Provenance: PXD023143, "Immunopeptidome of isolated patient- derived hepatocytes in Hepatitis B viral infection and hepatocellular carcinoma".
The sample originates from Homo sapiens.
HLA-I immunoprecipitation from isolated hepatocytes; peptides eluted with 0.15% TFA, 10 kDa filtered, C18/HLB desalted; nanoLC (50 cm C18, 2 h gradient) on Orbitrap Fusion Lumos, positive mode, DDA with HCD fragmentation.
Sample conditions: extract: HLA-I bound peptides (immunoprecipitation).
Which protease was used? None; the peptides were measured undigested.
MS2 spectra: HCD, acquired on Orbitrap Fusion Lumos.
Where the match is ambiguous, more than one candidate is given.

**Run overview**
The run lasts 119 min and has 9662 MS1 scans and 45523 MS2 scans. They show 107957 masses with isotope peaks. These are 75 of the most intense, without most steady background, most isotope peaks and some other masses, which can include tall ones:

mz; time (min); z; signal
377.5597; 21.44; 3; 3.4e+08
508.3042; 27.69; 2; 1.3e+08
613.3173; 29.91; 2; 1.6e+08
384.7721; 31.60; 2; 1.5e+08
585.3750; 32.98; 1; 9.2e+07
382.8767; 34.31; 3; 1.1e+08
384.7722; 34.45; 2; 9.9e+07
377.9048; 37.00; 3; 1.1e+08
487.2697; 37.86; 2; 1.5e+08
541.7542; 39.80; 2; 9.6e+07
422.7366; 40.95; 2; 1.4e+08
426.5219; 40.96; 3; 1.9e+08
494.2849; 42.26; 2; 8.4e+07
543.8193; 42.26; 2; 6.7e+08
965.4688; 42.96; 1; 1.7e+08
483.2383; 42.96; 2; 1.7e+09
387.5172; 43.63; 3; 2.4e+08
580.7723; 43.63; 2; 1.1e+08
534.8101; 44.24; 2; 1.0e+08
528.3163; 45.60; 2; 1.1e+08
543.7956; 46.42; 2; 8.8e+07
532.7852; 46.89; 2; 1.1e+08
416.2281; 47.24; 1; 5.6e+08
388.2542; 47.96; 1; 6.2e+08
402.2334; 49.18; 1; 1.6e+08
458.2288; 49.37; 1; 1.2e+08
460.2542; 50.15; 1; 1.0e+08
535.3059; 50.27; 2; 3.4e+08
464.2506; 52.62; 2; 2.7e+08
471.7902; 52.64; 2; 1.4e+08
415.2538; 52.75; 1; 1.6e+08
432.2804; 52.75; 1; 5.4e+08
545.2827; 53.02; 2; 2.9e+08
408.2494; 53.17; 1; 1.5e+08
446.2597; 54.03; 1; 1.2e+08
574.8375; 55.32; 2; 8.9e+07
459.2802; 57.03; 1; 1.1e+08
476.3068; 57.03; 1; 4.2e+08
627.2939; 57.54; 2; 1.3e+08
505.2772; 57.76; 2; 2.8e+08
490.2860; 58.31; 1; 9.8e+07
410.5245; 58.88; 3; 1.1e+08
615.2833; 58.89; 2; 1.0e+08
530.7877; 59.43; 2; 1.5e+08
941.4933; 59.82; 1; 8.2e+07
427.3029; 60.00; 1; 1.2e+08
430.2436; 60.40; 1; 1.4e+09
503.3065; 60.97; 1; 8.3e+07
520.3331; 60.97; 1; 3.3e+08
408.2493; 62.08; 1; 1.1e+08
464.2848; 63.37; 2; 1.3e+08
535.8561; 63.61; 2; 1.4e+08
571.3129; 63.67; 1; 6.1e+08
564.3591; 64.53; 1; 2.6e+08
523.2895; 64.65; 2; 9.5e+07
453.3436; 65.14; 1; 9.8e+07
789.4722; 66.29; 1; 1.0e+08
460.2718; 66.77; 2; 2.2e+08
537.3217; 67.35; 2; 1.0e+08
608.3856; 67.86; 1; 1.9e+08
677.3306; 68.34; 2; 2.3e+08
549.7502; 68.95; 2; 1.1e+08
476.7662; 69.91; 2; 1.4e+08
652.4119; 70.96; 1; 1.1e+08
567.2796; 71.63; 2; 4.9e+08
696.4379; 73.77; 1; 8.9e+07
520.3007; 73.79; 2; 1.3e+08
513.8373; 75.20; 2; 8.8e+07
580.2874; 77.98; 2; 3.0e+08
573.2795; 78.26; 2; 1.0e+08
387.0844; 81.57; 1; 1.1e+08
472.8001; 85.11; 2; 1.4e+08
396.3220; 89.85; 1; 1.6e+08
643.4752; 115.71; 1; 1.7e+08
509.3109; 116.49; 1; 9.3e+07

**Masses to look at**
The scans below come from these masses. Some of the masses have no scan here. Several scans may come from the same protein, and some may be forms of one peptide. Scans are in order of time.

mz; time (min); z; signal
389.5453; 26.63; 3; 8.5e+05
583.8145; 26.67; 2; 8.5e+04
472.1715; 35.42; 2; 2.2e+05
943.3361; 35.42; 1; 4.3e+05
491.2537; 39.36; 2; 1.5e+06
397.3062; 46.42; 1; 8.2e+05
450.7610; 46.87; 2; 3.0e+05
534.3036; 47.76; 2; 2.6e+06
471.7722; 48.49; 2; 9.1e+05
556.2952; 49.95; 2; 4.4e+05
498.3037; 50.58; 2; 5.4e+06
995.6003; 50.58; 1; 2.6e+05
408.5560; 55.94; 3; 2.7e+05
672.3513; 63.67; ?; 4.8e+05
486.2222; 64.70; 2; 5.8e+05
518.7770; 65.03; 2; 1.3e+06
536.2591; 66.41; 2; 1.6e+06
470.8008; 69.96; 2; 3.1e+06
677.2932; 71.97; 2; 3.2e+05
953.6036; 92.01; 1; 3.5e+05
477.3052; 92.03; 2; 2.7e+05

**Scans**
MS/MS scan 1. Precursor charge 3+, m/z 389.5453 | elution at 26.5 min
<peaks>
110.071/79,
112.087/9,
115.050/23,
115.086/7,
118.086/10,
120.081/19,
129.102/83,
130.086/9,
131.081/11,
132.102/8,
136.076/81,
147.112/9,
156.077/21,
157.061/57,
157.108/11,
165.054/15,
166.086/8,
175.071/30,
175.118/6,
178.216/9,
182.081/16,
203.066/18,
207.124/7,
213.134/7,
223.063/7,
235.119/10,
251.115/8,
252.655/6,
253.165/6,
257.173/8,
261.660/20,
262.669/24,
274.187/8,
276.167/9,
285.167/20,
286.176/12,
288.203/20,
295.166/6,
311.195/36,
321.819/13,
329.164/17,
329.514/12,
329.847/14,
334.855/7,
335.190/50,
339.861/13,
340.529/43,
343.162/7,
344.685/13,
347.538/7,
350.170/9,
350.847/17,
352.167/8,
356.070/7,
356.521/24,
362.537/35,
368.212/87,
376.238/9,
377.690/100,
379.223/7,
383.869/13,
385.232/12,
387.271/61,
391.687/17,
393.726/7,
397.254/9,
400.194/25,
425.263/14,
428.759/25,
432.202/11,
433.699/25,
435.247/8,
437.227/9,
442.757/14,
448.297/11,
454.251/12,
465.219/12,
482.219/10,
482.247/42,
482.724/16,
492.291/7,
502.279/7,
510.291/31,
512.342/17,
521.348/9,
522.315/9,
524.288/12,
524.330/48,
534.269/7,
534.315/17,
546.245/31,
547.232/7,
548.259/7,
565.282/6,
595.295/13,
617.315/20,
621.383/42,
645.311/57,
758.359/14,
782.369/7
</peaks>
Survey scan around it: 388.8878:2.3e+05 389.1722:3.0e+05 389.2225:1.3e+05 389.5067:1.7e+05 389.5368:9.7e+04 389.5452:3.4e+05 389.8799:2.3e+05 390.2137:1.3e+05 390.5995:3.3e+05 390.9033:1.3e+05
Marked peaks: 118.086 y1, 274.187 y2, 387.271 y3, 524.330 y4, 262.669 y4^2+, 621.383 y5, 311.195 y5^2+, 285.167 b2, 432.202 b3, 546.245 b4, 482.247 b4-CH4SO, 257.173 a2, 368.212 parent-CH4SO^3+, 383.869 parent-NH3^3+, 110.071 imm. H, 112.087 imm. R-NH3
Best candidate: RQM[+15.9949]NPHIRV (near certain)
Source protein: Ubiquitin-like modifier-activating enzyme 1 (UBA1, P22314)

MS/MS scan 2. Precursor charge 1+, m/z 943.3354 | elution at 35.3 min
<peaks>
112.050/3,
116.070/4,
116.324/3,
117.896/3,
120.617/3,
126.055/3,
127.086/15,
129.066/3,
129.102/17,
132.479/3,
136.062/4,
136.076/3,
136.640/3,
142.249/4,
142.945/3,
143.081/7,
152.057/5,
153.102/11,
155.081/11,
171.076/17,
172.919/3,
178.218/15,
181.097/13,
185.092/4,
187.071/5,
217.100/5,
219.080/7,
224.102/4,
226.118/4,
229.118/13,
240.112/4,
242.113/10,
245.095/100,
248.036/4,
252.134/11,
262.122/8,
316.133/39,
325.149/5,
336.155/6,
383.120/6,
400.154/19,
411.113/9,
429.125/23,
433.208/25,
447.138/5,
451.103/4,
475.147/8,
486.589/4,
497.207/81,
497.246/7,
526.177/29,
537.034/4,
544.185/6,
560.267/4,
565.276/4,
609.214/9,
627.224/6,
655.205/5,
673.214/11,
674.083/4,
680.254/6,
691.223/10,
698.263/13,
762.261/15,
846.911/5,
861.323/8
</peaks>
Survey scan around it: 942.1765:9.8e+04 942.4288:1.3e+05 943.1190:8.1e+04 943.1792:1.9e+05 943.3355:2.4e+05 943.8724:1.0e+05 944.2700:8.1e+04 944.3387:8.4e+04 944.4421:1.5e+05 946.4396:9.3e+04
Marked peaks: 400.154 y3, 497.207 y4, 447.138 b4, 544.185 b5, 691.223 b6, 762.261 b7, 336.155 y3-CH4SO, 433.208 y4-CH4SO, 429.125 b4-H2O, 526.177 b5-H2O, 627.224 b6-CH4SO, 673.214 b6-H2O, 698.263 b7-CH4SO, 316.133 int(PM[+15.9949]A), 475.147 int(DDPM[+15.9949]), 136.076 imm. Y
Best candidate: ESDDPM[+15.9949]AY (near certain)
Source protein: Endoplasmin (HSP90B1, P14625)

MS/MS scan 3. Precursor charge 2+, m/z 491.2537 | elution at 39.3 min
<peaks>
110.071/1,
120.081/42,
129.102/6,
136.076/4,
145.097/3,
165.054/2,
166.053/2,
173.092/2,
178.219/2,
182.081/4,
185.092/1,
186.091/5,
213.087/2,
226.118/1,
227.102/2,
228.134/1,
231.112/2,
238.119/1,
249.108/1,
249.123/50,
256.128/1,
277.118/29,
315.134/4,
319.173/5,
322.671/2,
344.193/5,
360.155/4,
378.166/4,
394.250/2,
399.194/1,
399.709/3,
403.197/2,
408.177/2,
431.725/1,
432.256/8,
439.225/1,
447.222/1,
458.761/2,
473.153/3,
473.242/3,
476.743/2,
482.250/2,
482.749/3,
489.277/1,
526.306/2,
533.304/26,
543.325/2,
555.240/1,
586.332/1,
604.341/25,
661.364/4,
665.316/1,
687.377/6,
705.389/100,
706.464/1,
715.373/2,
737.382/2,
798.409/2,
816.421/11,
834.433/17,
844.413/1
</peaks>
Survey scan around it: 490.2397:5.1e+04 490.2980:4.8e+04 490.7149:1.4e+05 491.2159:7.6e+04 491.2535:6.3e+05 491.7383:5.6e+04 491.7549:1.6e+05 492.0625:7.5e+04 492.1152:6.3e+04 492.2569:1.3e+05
Marked peaks: 319.173 y3, 432.256 y4, 533.304 y5, 604.341 y6, 705.389 y7, 834.433 y8, 277.118 b2, 378.166 b3, 586.332 y6-H2O, 687.377 y7-H2O, 344.193 y7-H2O^2+, 816.421 y8-H2O, 360.155 b3-H2O, 249.123 a2, 482.250 parent-H2O^2+, 145.097 int(TA-CO), 173.092 int(TA), 120.081 imm. F, 482.749 parent-H2O^2+ iso1
Best candidate: FETATLRSG (near certain)
Source protein: Endoplasmin (HSP90B1, P14625)

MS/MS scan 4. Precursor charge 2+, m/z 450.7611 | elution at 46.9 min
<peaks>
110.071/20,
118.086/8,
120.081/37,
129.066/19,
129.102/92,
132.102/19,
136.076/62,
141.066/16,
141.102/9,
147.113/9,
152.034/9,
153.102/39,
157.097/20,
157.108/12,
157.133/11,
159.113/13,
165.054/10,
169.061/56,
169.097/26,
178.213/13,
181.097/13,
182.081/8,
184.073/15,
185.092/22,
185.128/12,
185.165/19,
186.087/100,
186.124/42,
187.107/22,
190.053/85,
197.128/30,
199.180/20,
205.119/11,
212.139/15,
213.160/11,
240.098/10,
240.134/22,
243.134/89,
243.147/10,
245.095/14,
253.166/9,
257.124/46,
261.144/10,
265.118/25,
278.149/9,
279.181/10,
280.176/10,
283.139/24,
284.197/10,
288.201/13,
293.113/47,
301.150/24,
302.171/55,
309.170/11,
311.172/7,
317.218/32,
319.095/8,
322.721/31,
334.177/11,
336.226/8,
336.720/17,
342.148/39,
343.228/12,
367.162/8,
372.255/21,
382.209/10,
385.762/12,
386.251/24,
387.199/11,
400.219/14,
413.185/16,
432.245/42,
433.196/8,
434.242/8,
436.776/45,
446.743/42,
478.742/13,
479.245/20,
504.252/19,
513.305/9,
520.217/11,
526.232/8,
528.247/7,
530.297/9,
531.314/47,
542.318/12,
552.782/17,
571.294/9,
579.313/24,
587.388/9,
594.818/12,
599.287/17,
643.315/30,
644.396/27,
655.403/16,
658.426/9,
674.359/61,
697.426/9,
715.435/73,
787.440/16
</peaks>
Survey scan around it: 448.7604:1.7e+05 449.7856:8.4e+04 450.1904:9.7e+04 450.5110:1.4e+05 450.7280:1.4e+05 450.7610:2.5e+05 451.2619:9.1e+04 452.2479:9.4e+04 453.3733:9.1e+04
Marked peaks: 132.102 y1, 317.218 y3, 432.245 y4, 531.314 y5, 644.396 y6, 715.435 y7, 186.087 b2, 257.124 b3, 513.305 y5-H2O, 697.426 y7-H2O, 169.061 b2-NH3, 240.098 b3-NH3, 284.197 int(ALV), 301.150 int(DGK), 400.219 int(VDGK)
Best candidate: GQALVDGKI (near certain)
Source protein: Serine protease hepsin (HPN, P05981)

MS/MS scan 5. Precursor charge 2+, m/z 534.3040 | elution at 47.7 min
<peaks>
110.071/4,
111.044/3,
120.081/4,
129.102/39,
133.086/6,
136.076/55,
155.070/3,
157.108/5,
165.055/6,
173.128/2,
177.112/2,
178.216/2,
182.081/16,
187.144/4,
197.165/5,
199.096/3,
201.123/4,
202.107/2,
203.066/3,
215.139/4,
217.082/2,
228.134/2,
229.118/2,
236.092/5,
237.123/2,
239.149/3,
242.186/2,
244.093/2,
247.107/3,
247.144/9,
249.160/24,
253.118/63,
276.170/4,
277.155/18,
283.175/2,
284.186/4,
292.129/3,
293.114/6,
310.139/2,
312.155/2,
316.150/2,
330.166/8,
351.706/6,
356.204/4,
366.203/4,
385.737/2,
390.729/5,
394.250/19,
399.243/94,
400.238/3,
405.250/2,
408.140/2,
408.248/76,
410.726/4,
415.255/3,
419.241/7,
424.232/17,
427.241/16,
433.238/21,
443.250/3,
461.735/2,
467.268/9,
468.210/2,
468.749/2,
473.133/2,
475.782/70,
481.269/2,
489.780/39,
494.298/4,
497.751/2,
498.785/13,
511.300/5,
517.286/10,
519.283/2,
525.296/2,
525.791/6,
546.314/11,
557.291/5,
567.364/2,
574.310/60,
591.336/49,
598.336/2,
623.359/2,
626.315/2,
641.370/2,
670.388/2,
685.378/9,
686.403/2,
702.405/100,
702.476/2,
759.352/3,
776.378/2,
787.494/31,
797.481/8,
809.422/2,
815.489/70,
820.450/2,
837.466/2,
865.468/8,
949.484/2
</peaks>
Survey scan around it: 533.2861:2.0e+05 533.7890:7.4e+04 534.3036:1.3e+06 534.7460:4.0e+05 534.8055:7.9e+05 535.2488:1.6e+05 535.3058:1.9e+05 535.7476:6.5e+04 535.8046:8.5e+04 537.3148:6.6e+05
Marked peaks: 253.118 y2, 366.203 y3, 494.298 y4, 641.370 y5, 356.204 b3, 427.241 b4, 574.310 b5, 702.405 b6, 351.706 b6^2+, 815.489 b7, 408.248 b7^2+, 489.780 b8^2+, 685.378 b6-NH3, 797.481 b7-H2O, 399.243 b7-H2O^2+, 481.269 b8-NH3^2+, 546.314 a5, 787.494 a7, 525.296 parent-H2O^2+, 525.791 parent-NH3^2+, 242.186 int(KL), 249.160 int(LY-CO), 276.170 int(FK), 277.155 int(LY), 405.250 int(KLY), 120.081 imm. F, 136.076 imm. Y
Best candidate: RQAAFKLYA (near certain)
Source protein: Armadillo repeat-containing protein 8 (ARMC8, Q8IUR7)

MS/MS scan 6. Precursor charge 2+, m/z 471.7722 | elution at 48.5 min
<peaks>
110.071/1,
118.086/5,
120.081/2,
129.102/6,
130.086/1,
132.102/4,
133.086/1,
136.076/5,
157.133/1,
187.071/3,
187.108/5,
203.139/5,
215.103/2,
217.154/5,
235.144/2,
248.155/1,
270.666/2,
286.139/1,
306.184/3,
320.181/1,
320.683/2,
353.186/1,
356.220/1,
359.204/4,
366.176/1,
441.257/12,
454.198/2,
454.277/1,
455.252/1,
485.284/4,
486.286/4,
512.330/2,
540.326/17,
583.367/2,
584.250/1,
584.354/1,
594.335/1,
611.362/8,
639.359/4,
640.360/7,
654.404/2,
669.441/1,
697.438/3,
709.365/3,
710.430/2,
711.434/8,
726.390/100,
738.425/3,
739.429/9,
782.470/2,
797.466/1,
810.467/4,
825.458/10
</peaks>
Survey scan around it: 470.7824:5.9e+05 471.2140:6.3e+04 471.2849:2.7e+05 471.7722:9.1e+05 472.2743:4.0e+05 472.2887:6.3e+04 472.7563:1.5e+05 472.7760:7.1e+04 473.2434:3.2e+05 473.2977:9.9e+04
Marked peaks: 118.086 y1, 217.154 y2, 441.257 b4, 540.326 b5, 270.666 b5^2+, 611.362 b6, 306.184 b6^2+, 726.390 b7, 825.458 b8, 594.335 b6-NH3, 709.365 b7-NH3, 512.330 a5, 583.367 a6, 797.466 a8, 187.071 int(AD), 187.108 int(DV-CO), 215.103 int(DV), 286.139 int(VAD)
Best candidate: RVANVADVV (near certain)
Source protein: ATP-dependent RNA helicase DHX8 (DHX8, Q14562)

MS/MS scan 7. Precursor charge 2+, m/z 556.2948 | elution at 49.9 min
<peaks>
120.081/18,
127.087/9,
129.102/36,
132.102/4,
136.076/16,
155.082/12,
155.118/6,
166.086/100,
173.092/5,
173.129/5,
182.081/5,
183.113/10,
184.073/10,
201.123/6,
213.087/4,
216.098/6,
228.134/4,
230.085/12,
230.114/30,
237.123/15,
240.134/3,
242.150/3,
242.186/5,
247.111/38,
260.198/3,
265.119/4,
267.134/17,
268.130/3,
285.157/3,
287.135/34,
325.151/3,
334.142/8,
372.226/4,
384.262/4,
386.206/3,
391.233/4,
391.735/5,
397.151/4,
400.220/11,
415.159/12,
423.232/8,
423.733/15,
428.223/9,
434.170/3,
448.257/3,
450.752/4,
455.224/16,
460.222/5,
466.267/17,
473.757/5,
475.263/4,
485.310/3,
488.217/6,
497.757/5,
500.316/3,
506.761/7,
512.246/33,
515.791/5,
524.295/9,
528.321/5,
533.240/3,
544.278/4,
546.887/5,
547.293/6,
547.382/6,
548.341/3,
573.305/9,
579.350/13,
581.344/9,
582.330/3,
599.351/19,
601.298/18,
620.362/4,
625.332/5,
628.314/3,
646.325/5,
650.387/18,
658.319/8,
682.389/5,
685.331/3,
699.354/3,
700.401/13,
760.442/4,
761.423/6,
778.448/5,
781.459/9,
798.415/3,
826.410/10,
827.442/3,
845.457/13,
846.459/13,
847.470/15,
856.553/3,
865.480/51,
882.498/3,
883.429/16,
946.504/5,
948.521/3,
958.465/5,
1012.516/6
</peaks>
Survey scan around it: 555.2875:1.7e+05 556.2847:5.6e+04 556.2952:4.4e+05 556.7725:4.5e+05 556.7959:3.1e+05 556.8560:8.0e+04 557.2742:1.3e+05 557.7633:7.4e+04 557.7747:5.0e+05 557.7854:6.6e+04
Marked peaks: 166.086 y1, 267.134 y2, 466.267 y4, 579.350 y5, 650.387 y6, 778.448 y7, 865.480 y8, 1012.516 y9, 506.761 y9^2+, 247.111 b2, 334.142 b3, 533.240 b5, 646.325 b6, 845.457 b8, 423.232 b8^2+, 946.504 b9, 473.757 b9^2+, 448.257 y4-H2O, 760.442 y7-H2O, 761.423 y7-NH3, 847.470 y8-H2O, 948.521 y9-CH4SO, 497.757 y9-H2O^2+, 183.113 b2-CH4SO, 582.330 b6-CH4SO, 628.314 b6-H2O, 781.459 b8-CH4SO, 827.442 b8-H2O, 524.295 parent-CH4SO^2+, 547.293 parent-H2O^2+, 287.135 int(SQA), 384.262 int(ALKA), 400.220 int(SQAL), 434.170 int(M[+15.9949]SQA), 120.081 imm. F, 846.459 b8 iso1
Best candidate: VM[+15.9949]SQALKATF (near certain)
Source protein: Protein C-ets-2 (ETS2, P15036)

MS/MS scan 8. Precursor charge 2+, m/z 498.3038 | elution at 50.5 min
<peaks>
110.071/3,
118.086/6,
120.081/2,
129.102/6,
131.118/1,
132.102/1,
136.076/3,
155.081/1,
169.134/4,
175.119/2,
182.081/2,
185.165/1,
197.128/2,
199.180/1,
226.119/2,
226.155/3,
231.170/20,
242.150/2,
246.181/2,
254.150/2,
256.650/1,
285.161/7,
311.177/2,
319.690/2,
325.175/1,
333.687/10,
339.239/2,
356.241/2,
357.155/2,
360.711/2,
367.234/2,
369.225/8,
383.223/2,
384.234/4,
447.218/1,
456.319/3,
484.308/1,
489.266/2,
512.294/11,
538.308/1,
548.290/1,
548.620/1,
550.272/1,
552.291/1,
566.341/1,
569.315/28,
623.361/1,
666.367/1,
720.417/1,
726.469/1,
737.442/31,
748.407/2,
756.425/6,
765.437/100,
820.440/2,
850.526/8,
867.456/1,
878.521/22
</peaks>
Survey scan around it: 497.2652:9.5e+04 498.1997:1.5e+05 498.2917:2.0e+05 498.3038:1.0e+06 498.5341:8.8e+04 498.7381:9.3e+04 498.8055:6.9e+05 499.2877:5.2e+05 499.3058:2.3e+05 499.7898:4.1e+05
Marked peaks: 118.086 y1, 231.170 y2, 484.308 y5, 384.234 b3, 512.294 b4, 256.650 b4^2+, 569.315 b5, 285.161 b5^2+, 666.367 b6, 333.687 b6^2+, 765.437 b7, 383.223 b7^2+, 878.521 b8, 552.291 b5-NH3, 325.175 b6-NH3^2+, 748.407 b7-NH3, 356.241 a3, 737.442 a7, 850.526 a8, 155.081 int(GP), 169.134 int(PV-CO), 197.128 int(PV), 254.150 int(GPV), 367.234 int(GPVL)
Best candidate: RQVQGPVLV (near certain)
Source protein: Inosine triphosphate pyrophosphatase (ITPA, Q9BY32)

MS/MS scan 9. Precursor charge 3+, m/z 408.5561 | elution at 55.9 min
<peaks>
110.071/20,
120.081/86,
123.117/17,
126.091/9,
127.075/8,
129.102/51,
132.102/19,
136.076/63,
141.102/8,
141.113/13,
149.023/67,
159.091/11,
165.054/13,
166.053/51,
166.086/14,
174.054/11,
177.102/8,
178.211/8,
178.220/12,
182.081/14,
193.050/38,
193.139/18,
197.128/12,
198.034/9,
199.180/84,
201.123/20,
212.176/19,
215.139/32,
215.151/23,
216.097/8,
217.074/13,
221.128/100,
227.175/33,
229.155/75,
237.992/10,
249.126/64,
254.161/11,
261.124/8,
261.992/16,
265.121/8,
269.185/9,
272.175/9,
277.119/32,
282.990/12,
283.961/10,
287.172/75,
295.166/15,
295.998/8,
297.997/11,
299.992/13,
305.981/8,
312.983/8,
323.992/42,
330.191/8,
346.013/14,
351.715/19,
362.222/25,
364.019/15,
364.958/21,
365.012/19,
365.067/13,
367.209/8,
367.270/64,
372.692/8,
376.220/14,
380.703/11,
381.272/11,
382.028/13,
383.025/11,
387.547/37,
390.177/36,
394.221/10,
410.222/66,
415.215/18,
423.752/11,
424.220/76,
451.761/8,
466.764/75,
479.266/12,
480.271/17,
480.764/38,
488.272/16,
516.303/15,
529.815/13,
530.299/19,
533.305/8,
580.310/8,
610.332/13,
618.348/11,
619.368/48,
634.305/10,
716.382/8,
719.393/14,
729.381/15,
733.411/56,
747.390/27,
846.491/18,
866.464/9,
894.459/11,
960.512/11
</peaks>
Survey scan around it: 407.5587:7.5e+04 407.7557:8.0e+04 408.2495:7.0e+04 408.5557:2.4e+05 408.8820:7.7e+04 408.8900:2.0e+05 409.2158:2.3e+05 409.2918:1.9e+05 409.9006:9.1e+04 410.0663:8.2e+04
Marked peaks: 132.102 y1, 229.155 y2, 619.368 y5, 733.411 y6, 367.209 y6^2+, 846.491 y7, 423.752 y7^2+, 488.272 y8^2+, 249.126 b2, 716.382 y6-NH3, 479.266 y8-H2O^2+, 221.128 a2, 110.071 imm. H, 120.081 imm. F
Best candidate: TFEINPRHPL (near certain)
Source protein: Endoplasmin (HSP90B1, P14625) (or a close relative)

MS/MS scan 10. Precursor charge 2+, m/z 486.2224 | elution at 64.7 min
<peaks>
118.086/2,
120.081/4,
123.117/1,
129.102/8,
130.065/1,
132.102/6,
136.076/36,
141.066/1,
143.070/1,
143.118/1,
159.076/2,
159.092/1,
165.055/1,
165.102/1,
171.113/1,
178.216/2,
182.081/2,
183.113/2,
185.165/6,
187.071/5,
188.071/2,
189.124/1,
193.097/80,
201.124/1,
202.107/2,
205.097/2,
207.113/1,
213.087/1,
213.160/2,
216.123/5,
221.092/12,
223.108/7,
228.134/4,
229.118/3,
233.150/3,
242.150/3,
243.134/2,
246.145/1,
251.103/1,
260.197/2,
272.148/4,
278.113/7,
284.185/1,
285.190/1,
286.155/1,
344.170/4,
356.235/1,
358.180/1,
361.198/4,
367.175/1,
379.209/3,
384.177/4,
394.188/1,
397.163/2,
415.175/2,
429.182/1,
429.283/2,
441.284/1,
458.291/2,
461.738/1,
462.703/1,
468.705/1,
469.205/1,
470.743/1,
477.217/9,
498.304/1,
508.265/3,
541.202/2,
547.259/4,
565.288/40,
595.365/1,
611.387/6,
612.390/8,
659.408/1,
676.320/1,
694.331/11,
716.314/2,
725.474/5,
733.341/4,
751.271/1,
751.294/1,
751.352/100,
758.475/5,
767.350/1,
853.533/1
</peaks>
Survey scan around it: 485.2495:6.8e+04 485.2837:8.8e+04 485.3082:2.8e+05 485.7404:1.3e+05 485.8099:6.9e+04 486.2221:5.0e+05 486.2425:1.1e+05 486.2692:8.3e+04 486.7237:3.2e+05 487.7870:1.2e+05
Marked peaks: 205.097 y1, 361.198 y2, 508.265 y3, 565.288 y4, 694.331 y5, 751.352 y6, 221.092 b2, 278.113 b3, 767.350 b7, 384.177 b7^2+, 344.170 y2-NH3, 676.320 y5-H2O, 733.341 y6-H2O, 367.175 y6-H2O^2+, 193.097 a2, 477.217 parent-H2O^2+, 159.076 int(GE-CO), 187.071 int(GE), 120.081 imm. F, 136.076 imm. Y, 159.092 imm. W
Best candidate: GYGEGFRW (near certain)
Source protein: Small COPII coat GTPase SAR1B (SAR1B, Q9Y6B6) (or a close relative)

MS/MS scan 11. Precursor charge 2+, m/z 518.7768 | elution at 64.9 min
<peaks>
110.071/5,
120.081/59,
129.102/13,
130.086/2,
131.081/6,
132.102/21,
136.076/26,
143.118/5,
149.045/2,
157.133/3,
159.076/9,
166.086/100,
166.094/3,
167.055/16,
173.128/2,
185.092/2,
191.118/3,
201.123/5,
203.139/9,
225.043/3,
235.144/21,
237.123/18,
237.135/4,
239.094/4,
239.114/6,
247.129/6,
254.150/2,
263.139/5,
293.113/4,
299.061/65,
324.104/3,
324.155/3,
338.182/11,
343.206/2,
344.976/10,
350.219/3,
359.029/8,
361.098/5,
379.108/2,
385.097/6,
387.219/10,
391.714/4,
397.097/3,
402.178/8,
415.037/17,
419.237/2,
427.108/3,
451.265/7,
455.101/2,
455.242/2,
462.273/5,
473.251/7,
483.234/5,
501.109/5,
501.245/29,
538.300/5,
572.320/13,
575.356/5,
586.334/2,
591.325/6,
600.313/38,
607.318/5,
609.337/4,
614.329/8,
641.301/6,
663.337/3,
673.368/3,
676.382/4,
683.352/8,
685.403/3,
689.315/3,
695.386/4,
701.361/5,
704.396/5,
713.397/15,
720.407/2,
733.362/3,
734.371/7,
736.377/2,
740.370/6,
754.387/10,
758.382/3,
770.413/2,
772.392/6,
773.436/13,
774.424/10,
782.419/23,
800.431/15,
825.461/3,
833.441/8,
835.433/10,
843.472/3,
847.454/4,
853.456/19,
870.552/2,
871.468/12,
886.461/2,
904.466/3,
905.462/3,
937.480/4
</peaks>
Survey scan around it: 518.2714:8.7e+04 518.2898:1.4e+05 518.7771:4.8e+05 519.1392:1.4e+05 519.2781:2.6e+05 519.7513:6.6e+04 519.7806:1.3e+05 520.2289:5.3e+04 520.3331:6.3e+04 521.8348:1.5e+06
Marked peaks: 166.086 y1, 237.123 y2, 324.155 y3, 673.368 y6, 937.480 y8, 263.139 b2, 501.245 b4, 600.313 b5, 713.397 b6, 800.431 b7, 871.468 b8, 483.234 b4-H2O, 695.386 b6-H2O, 782.419 b7-H2O, 391.714 b7-H2O^2+, 853.456 b8-H2O, 235.144 a2, 473.251 a4, 572.320 a5, 685.403 a6, 843.472 a8, 131.081 int(SA-CO), 159.076 int(SA), 173.128 int(LS-CO), 201.123 int(LS), 237.135 int(HV), 239.114 int(TH), 338.182 int(THV), 350.219 int(HVL), 402.178 int(YTH), 451.265 int(THVL), 110.071 imm. H, 120.081 imm. F, 136.076 imm. Y
Best candidate: VYTHVLSAF (near certain)
Source protein: Regulator of MON1-CCZ1 complex (RMC1, Q96DM3)
Probable second peptide in the scan: GLKYIEEAI (2+, m/z 518.29): 132.102 y1, 203.139 y2, 462.273 b4, 575.356 b5, 704.396 b6, 833.441 b7

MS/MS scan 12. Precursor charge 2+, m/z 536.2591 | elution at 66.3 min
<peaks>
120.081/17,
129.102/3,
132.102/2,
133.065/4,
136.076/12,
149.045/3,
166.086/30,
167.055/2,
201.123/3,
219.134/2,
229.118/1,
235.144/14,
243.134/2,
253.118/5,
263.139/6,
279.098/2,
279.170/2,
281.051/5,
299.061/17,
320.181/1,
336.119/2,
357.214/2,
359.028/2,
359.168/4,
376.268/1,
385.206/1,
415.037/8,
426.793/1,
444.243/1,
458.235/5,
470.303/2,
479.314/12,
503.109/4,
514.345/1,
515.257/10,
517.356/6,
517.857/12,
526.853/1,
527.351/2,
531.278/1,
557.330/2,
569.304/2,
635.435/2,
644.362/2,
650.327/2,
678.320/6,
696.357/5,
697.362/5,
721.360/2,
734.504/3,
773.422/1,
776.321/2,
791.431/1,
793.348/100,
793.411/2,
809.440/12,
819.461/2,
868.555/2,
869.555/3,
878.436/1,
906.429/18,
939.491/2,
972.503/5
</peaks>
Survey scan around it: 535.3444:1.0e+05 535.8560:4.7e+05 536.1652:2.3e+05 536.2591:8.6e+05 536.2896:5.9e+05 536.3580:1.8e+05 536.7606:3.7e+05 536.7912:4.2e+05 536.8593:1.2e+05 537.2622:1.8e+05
Marked peaks: 166.086 y1, 279.170 y2, 359.168 b3, 458.235 b4, 515.257 b5, 678.320 b6, 793.348 b7, 906.429 b8, 776.321 b7-NH3, 650.327 a6, 878.436 a8, 201.123 int(DI-CO), 229.118 int(DI), 279.098 int(YD), 336.119 int(GYD), 120.081 imm. F, 136.076 imm. Y
Best candidate: RSDVGYDIF (near certain)
Source protein: Leukocyte immunoglobulin-like receptor subfamily B member 5 (LILRB5, O75023)
Probable second peptide in the scan: VYIKDLSSF (2+, m/z 536.29): 253.118 y2, 263.139 b2, 696.357 y6, 809.440 y7, 819.461 b7, 972.503 y8

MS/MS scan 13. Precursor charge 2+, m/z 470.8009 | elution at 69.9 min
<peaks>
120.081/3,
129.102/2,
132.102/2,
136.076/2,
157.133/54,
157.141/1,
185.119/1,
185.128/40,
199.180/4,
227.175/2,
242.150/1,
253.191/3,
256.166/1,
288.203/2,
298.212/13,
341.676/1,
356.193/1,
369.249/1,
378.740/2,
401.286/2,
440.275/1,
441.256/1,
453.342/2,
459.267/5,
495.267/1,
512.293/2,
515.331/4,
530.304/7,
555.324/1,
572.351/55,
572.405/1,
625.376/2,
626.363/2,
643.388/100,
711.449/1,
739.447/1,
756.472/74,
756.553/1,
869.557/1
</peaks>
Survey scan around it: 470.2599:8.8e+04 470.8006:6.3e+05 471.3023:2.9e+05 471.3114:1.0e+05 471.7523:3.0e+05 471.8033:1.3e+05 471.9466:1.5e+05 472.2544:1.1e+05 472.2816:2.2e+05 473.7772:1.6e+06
Marked peaks: 132.102 y1, 288.203 y2, 401.286 y3, 515.331 y4, 572.351 y5, 643.388 y6, 756.472 y7, 378.740 y7^2+, 869.557 y8, 185.128 b2, 298.212 b3, 369.249 b4, 555.324 y5-NH3, 626.363 y6-NH3, 739.447 y7-NH3, 157.133 a2, 199.180 int(LL-CO), 227.175 int(LL), 242.150 int(LAG), 356.193 int(LAGN), 441.256 int(GNLR)
Best candidate: ALLAGNLRI (near certain)
Source protein: Long-chain fatty acid transport protein 3 (SLC27A3, Q5K4L6)

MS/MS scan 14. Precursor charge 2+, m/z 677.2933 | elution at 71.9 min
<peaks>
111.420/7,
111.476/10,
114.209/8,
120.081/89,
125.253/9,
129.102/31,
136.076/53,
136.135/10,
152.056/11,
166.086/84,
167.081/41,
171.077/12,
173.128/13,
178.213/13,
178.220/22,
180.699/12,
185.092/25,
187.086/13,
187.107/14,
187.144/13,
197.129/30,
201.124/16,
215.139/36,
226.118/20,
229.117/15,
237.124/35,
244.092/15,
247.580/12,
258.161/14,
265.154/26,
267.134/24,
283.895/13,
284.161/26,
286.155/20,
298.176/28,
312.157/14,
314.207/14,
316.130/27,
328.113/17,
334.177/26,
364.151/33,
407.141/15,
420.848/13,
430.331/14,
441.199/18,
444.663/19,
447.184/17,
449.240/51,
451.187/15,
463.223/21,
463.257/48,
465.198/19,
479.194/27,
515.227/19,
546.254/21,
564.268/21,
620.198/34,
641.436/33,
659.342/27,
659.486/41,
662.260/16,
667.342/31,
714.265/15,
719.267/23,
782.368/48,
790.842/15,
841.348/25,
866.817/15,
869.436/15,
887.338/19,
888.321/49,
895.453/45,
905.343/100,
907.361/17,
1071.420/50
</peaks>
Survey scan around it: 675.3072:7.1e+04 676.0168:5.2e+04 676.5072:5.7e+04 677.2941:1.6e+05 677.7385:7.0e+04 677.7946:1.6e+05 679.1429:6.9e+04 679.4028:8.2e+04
Marked peaks: 166.086 y1, 265.154 y2, 449.240 y4, 286.155 b2, 515.227 b4, 662.260 b5, 905.343 b7, 334.177 y3-H2O, 841.348 b7-CH4SO, 887.338 b7-H2O, 888.321 b7-NH3, 1071.420 b9-H2O, 258.161 a2, 284.161 int(PSV), 120.081 imm. F
Best candidate: VWNDM[+15.9949]NEPSVF (very likely)
Source protein: Neutral alpha-glucosidase AB (GANAB, Q14697)

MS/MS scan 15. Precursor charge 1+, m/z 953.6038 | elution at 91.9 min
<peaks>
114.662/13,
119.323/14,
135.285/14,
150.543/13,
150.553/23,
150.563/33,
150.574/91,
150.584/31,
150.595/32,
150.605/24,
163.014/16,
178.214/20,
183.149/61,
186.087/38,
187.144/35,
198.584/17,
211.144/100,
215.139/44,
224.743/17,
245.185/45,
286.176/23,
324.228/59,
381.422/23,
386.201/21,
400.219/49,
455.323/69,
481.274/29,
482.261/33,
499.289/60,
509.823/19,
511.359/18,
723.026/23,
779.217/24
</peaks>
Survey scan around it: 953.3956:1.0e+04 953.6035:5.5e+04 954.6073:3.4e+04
Marked peaks: 245.185 y2, 455.323 y4, 215.139 b2, 286.176 b3, 400.219 b4, 499.289 b5, 481.274 b5-H2O, 482.261 b5-NH3, 187.144 a2, 324.228 int(PIL)
Best candidate: TIANVPILI (near certain)
Source protein: Small COPII coat GTPase SAR1B (SAR1B, Q9Y6B6)

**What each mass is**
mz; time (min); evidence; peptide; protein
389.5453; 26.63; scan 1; RQM[+15.9949]NPHIRV; UBA1
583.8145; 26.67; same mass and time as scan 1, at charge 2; RQM[+15.9949]NPHIRV; UBA1
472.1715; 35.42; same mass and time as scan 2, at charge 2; ESDDPM[+15.9949]AY; HSP90B1
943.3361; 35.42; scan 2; ESDDPM[+15.9949]AY; HSP90B1
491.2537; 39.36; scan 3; FETATLRSG; HSP90B1
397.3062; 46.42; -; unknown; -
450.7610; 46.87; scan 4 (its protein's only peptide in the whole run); GQALVDGKI; HPN (rests on one peptide)
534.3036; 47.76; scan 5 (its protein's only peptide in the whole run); RQAAFKLYA; ARMC8 (rests on one peptide)
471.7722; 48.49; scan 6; RVANVADVV; DHX8
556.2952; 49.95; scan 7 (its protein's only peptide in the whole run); VM[+15.9949]SQALKATF; ETS2 (rests on one peptide)
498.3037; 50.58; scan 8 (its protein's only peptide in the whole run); RQVQGPVLV; ITPA (rests on one peptide)
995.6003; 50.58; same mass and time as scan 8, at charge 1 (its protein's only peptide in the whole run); RQVQGPVLV; ITPA (rests on one peptide)
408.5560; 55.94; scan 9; TFEINPRHPL; HSP90B1 (or a close relative)
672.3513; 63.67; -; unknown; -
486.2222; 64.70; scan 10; GYGEGFRW; SAR1B (or a close relative)
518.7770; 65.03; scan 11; VYTHVLSAF; RMC1
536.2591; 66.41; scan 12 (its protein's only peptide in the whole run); RSDVGYDIF; LILRB5 (rests on one peptide)
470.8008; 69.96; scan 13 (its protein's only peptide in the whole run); ALLAGNLRI; SLC27A3 (rests on one peptide)
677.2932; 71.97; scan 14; VWNDM[+15.9949]NEPSVF; GANAB
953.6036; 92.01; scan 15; TIANVPILI; SAR1B
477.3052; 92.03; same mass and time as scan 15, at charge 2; TIANVPILI; SAR1B

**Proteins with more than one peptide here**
- Scans 2, 3 and 9: 3 peptides of Endoplasmin (HSP90B1, P14625). These scans cover residues 365-372, 684-693 and 718-726 of its 803 residues. 1 of the peptides could also come from a close relative.
- Scans 10 and 15: 2 peptides of Small COPII coat GTPase SAR1B (SAR1B, Q9Y6B6). These scans cover residues 123-131 and 185-192 of its 198 residues. 1 of the peptides could also come from a close relative.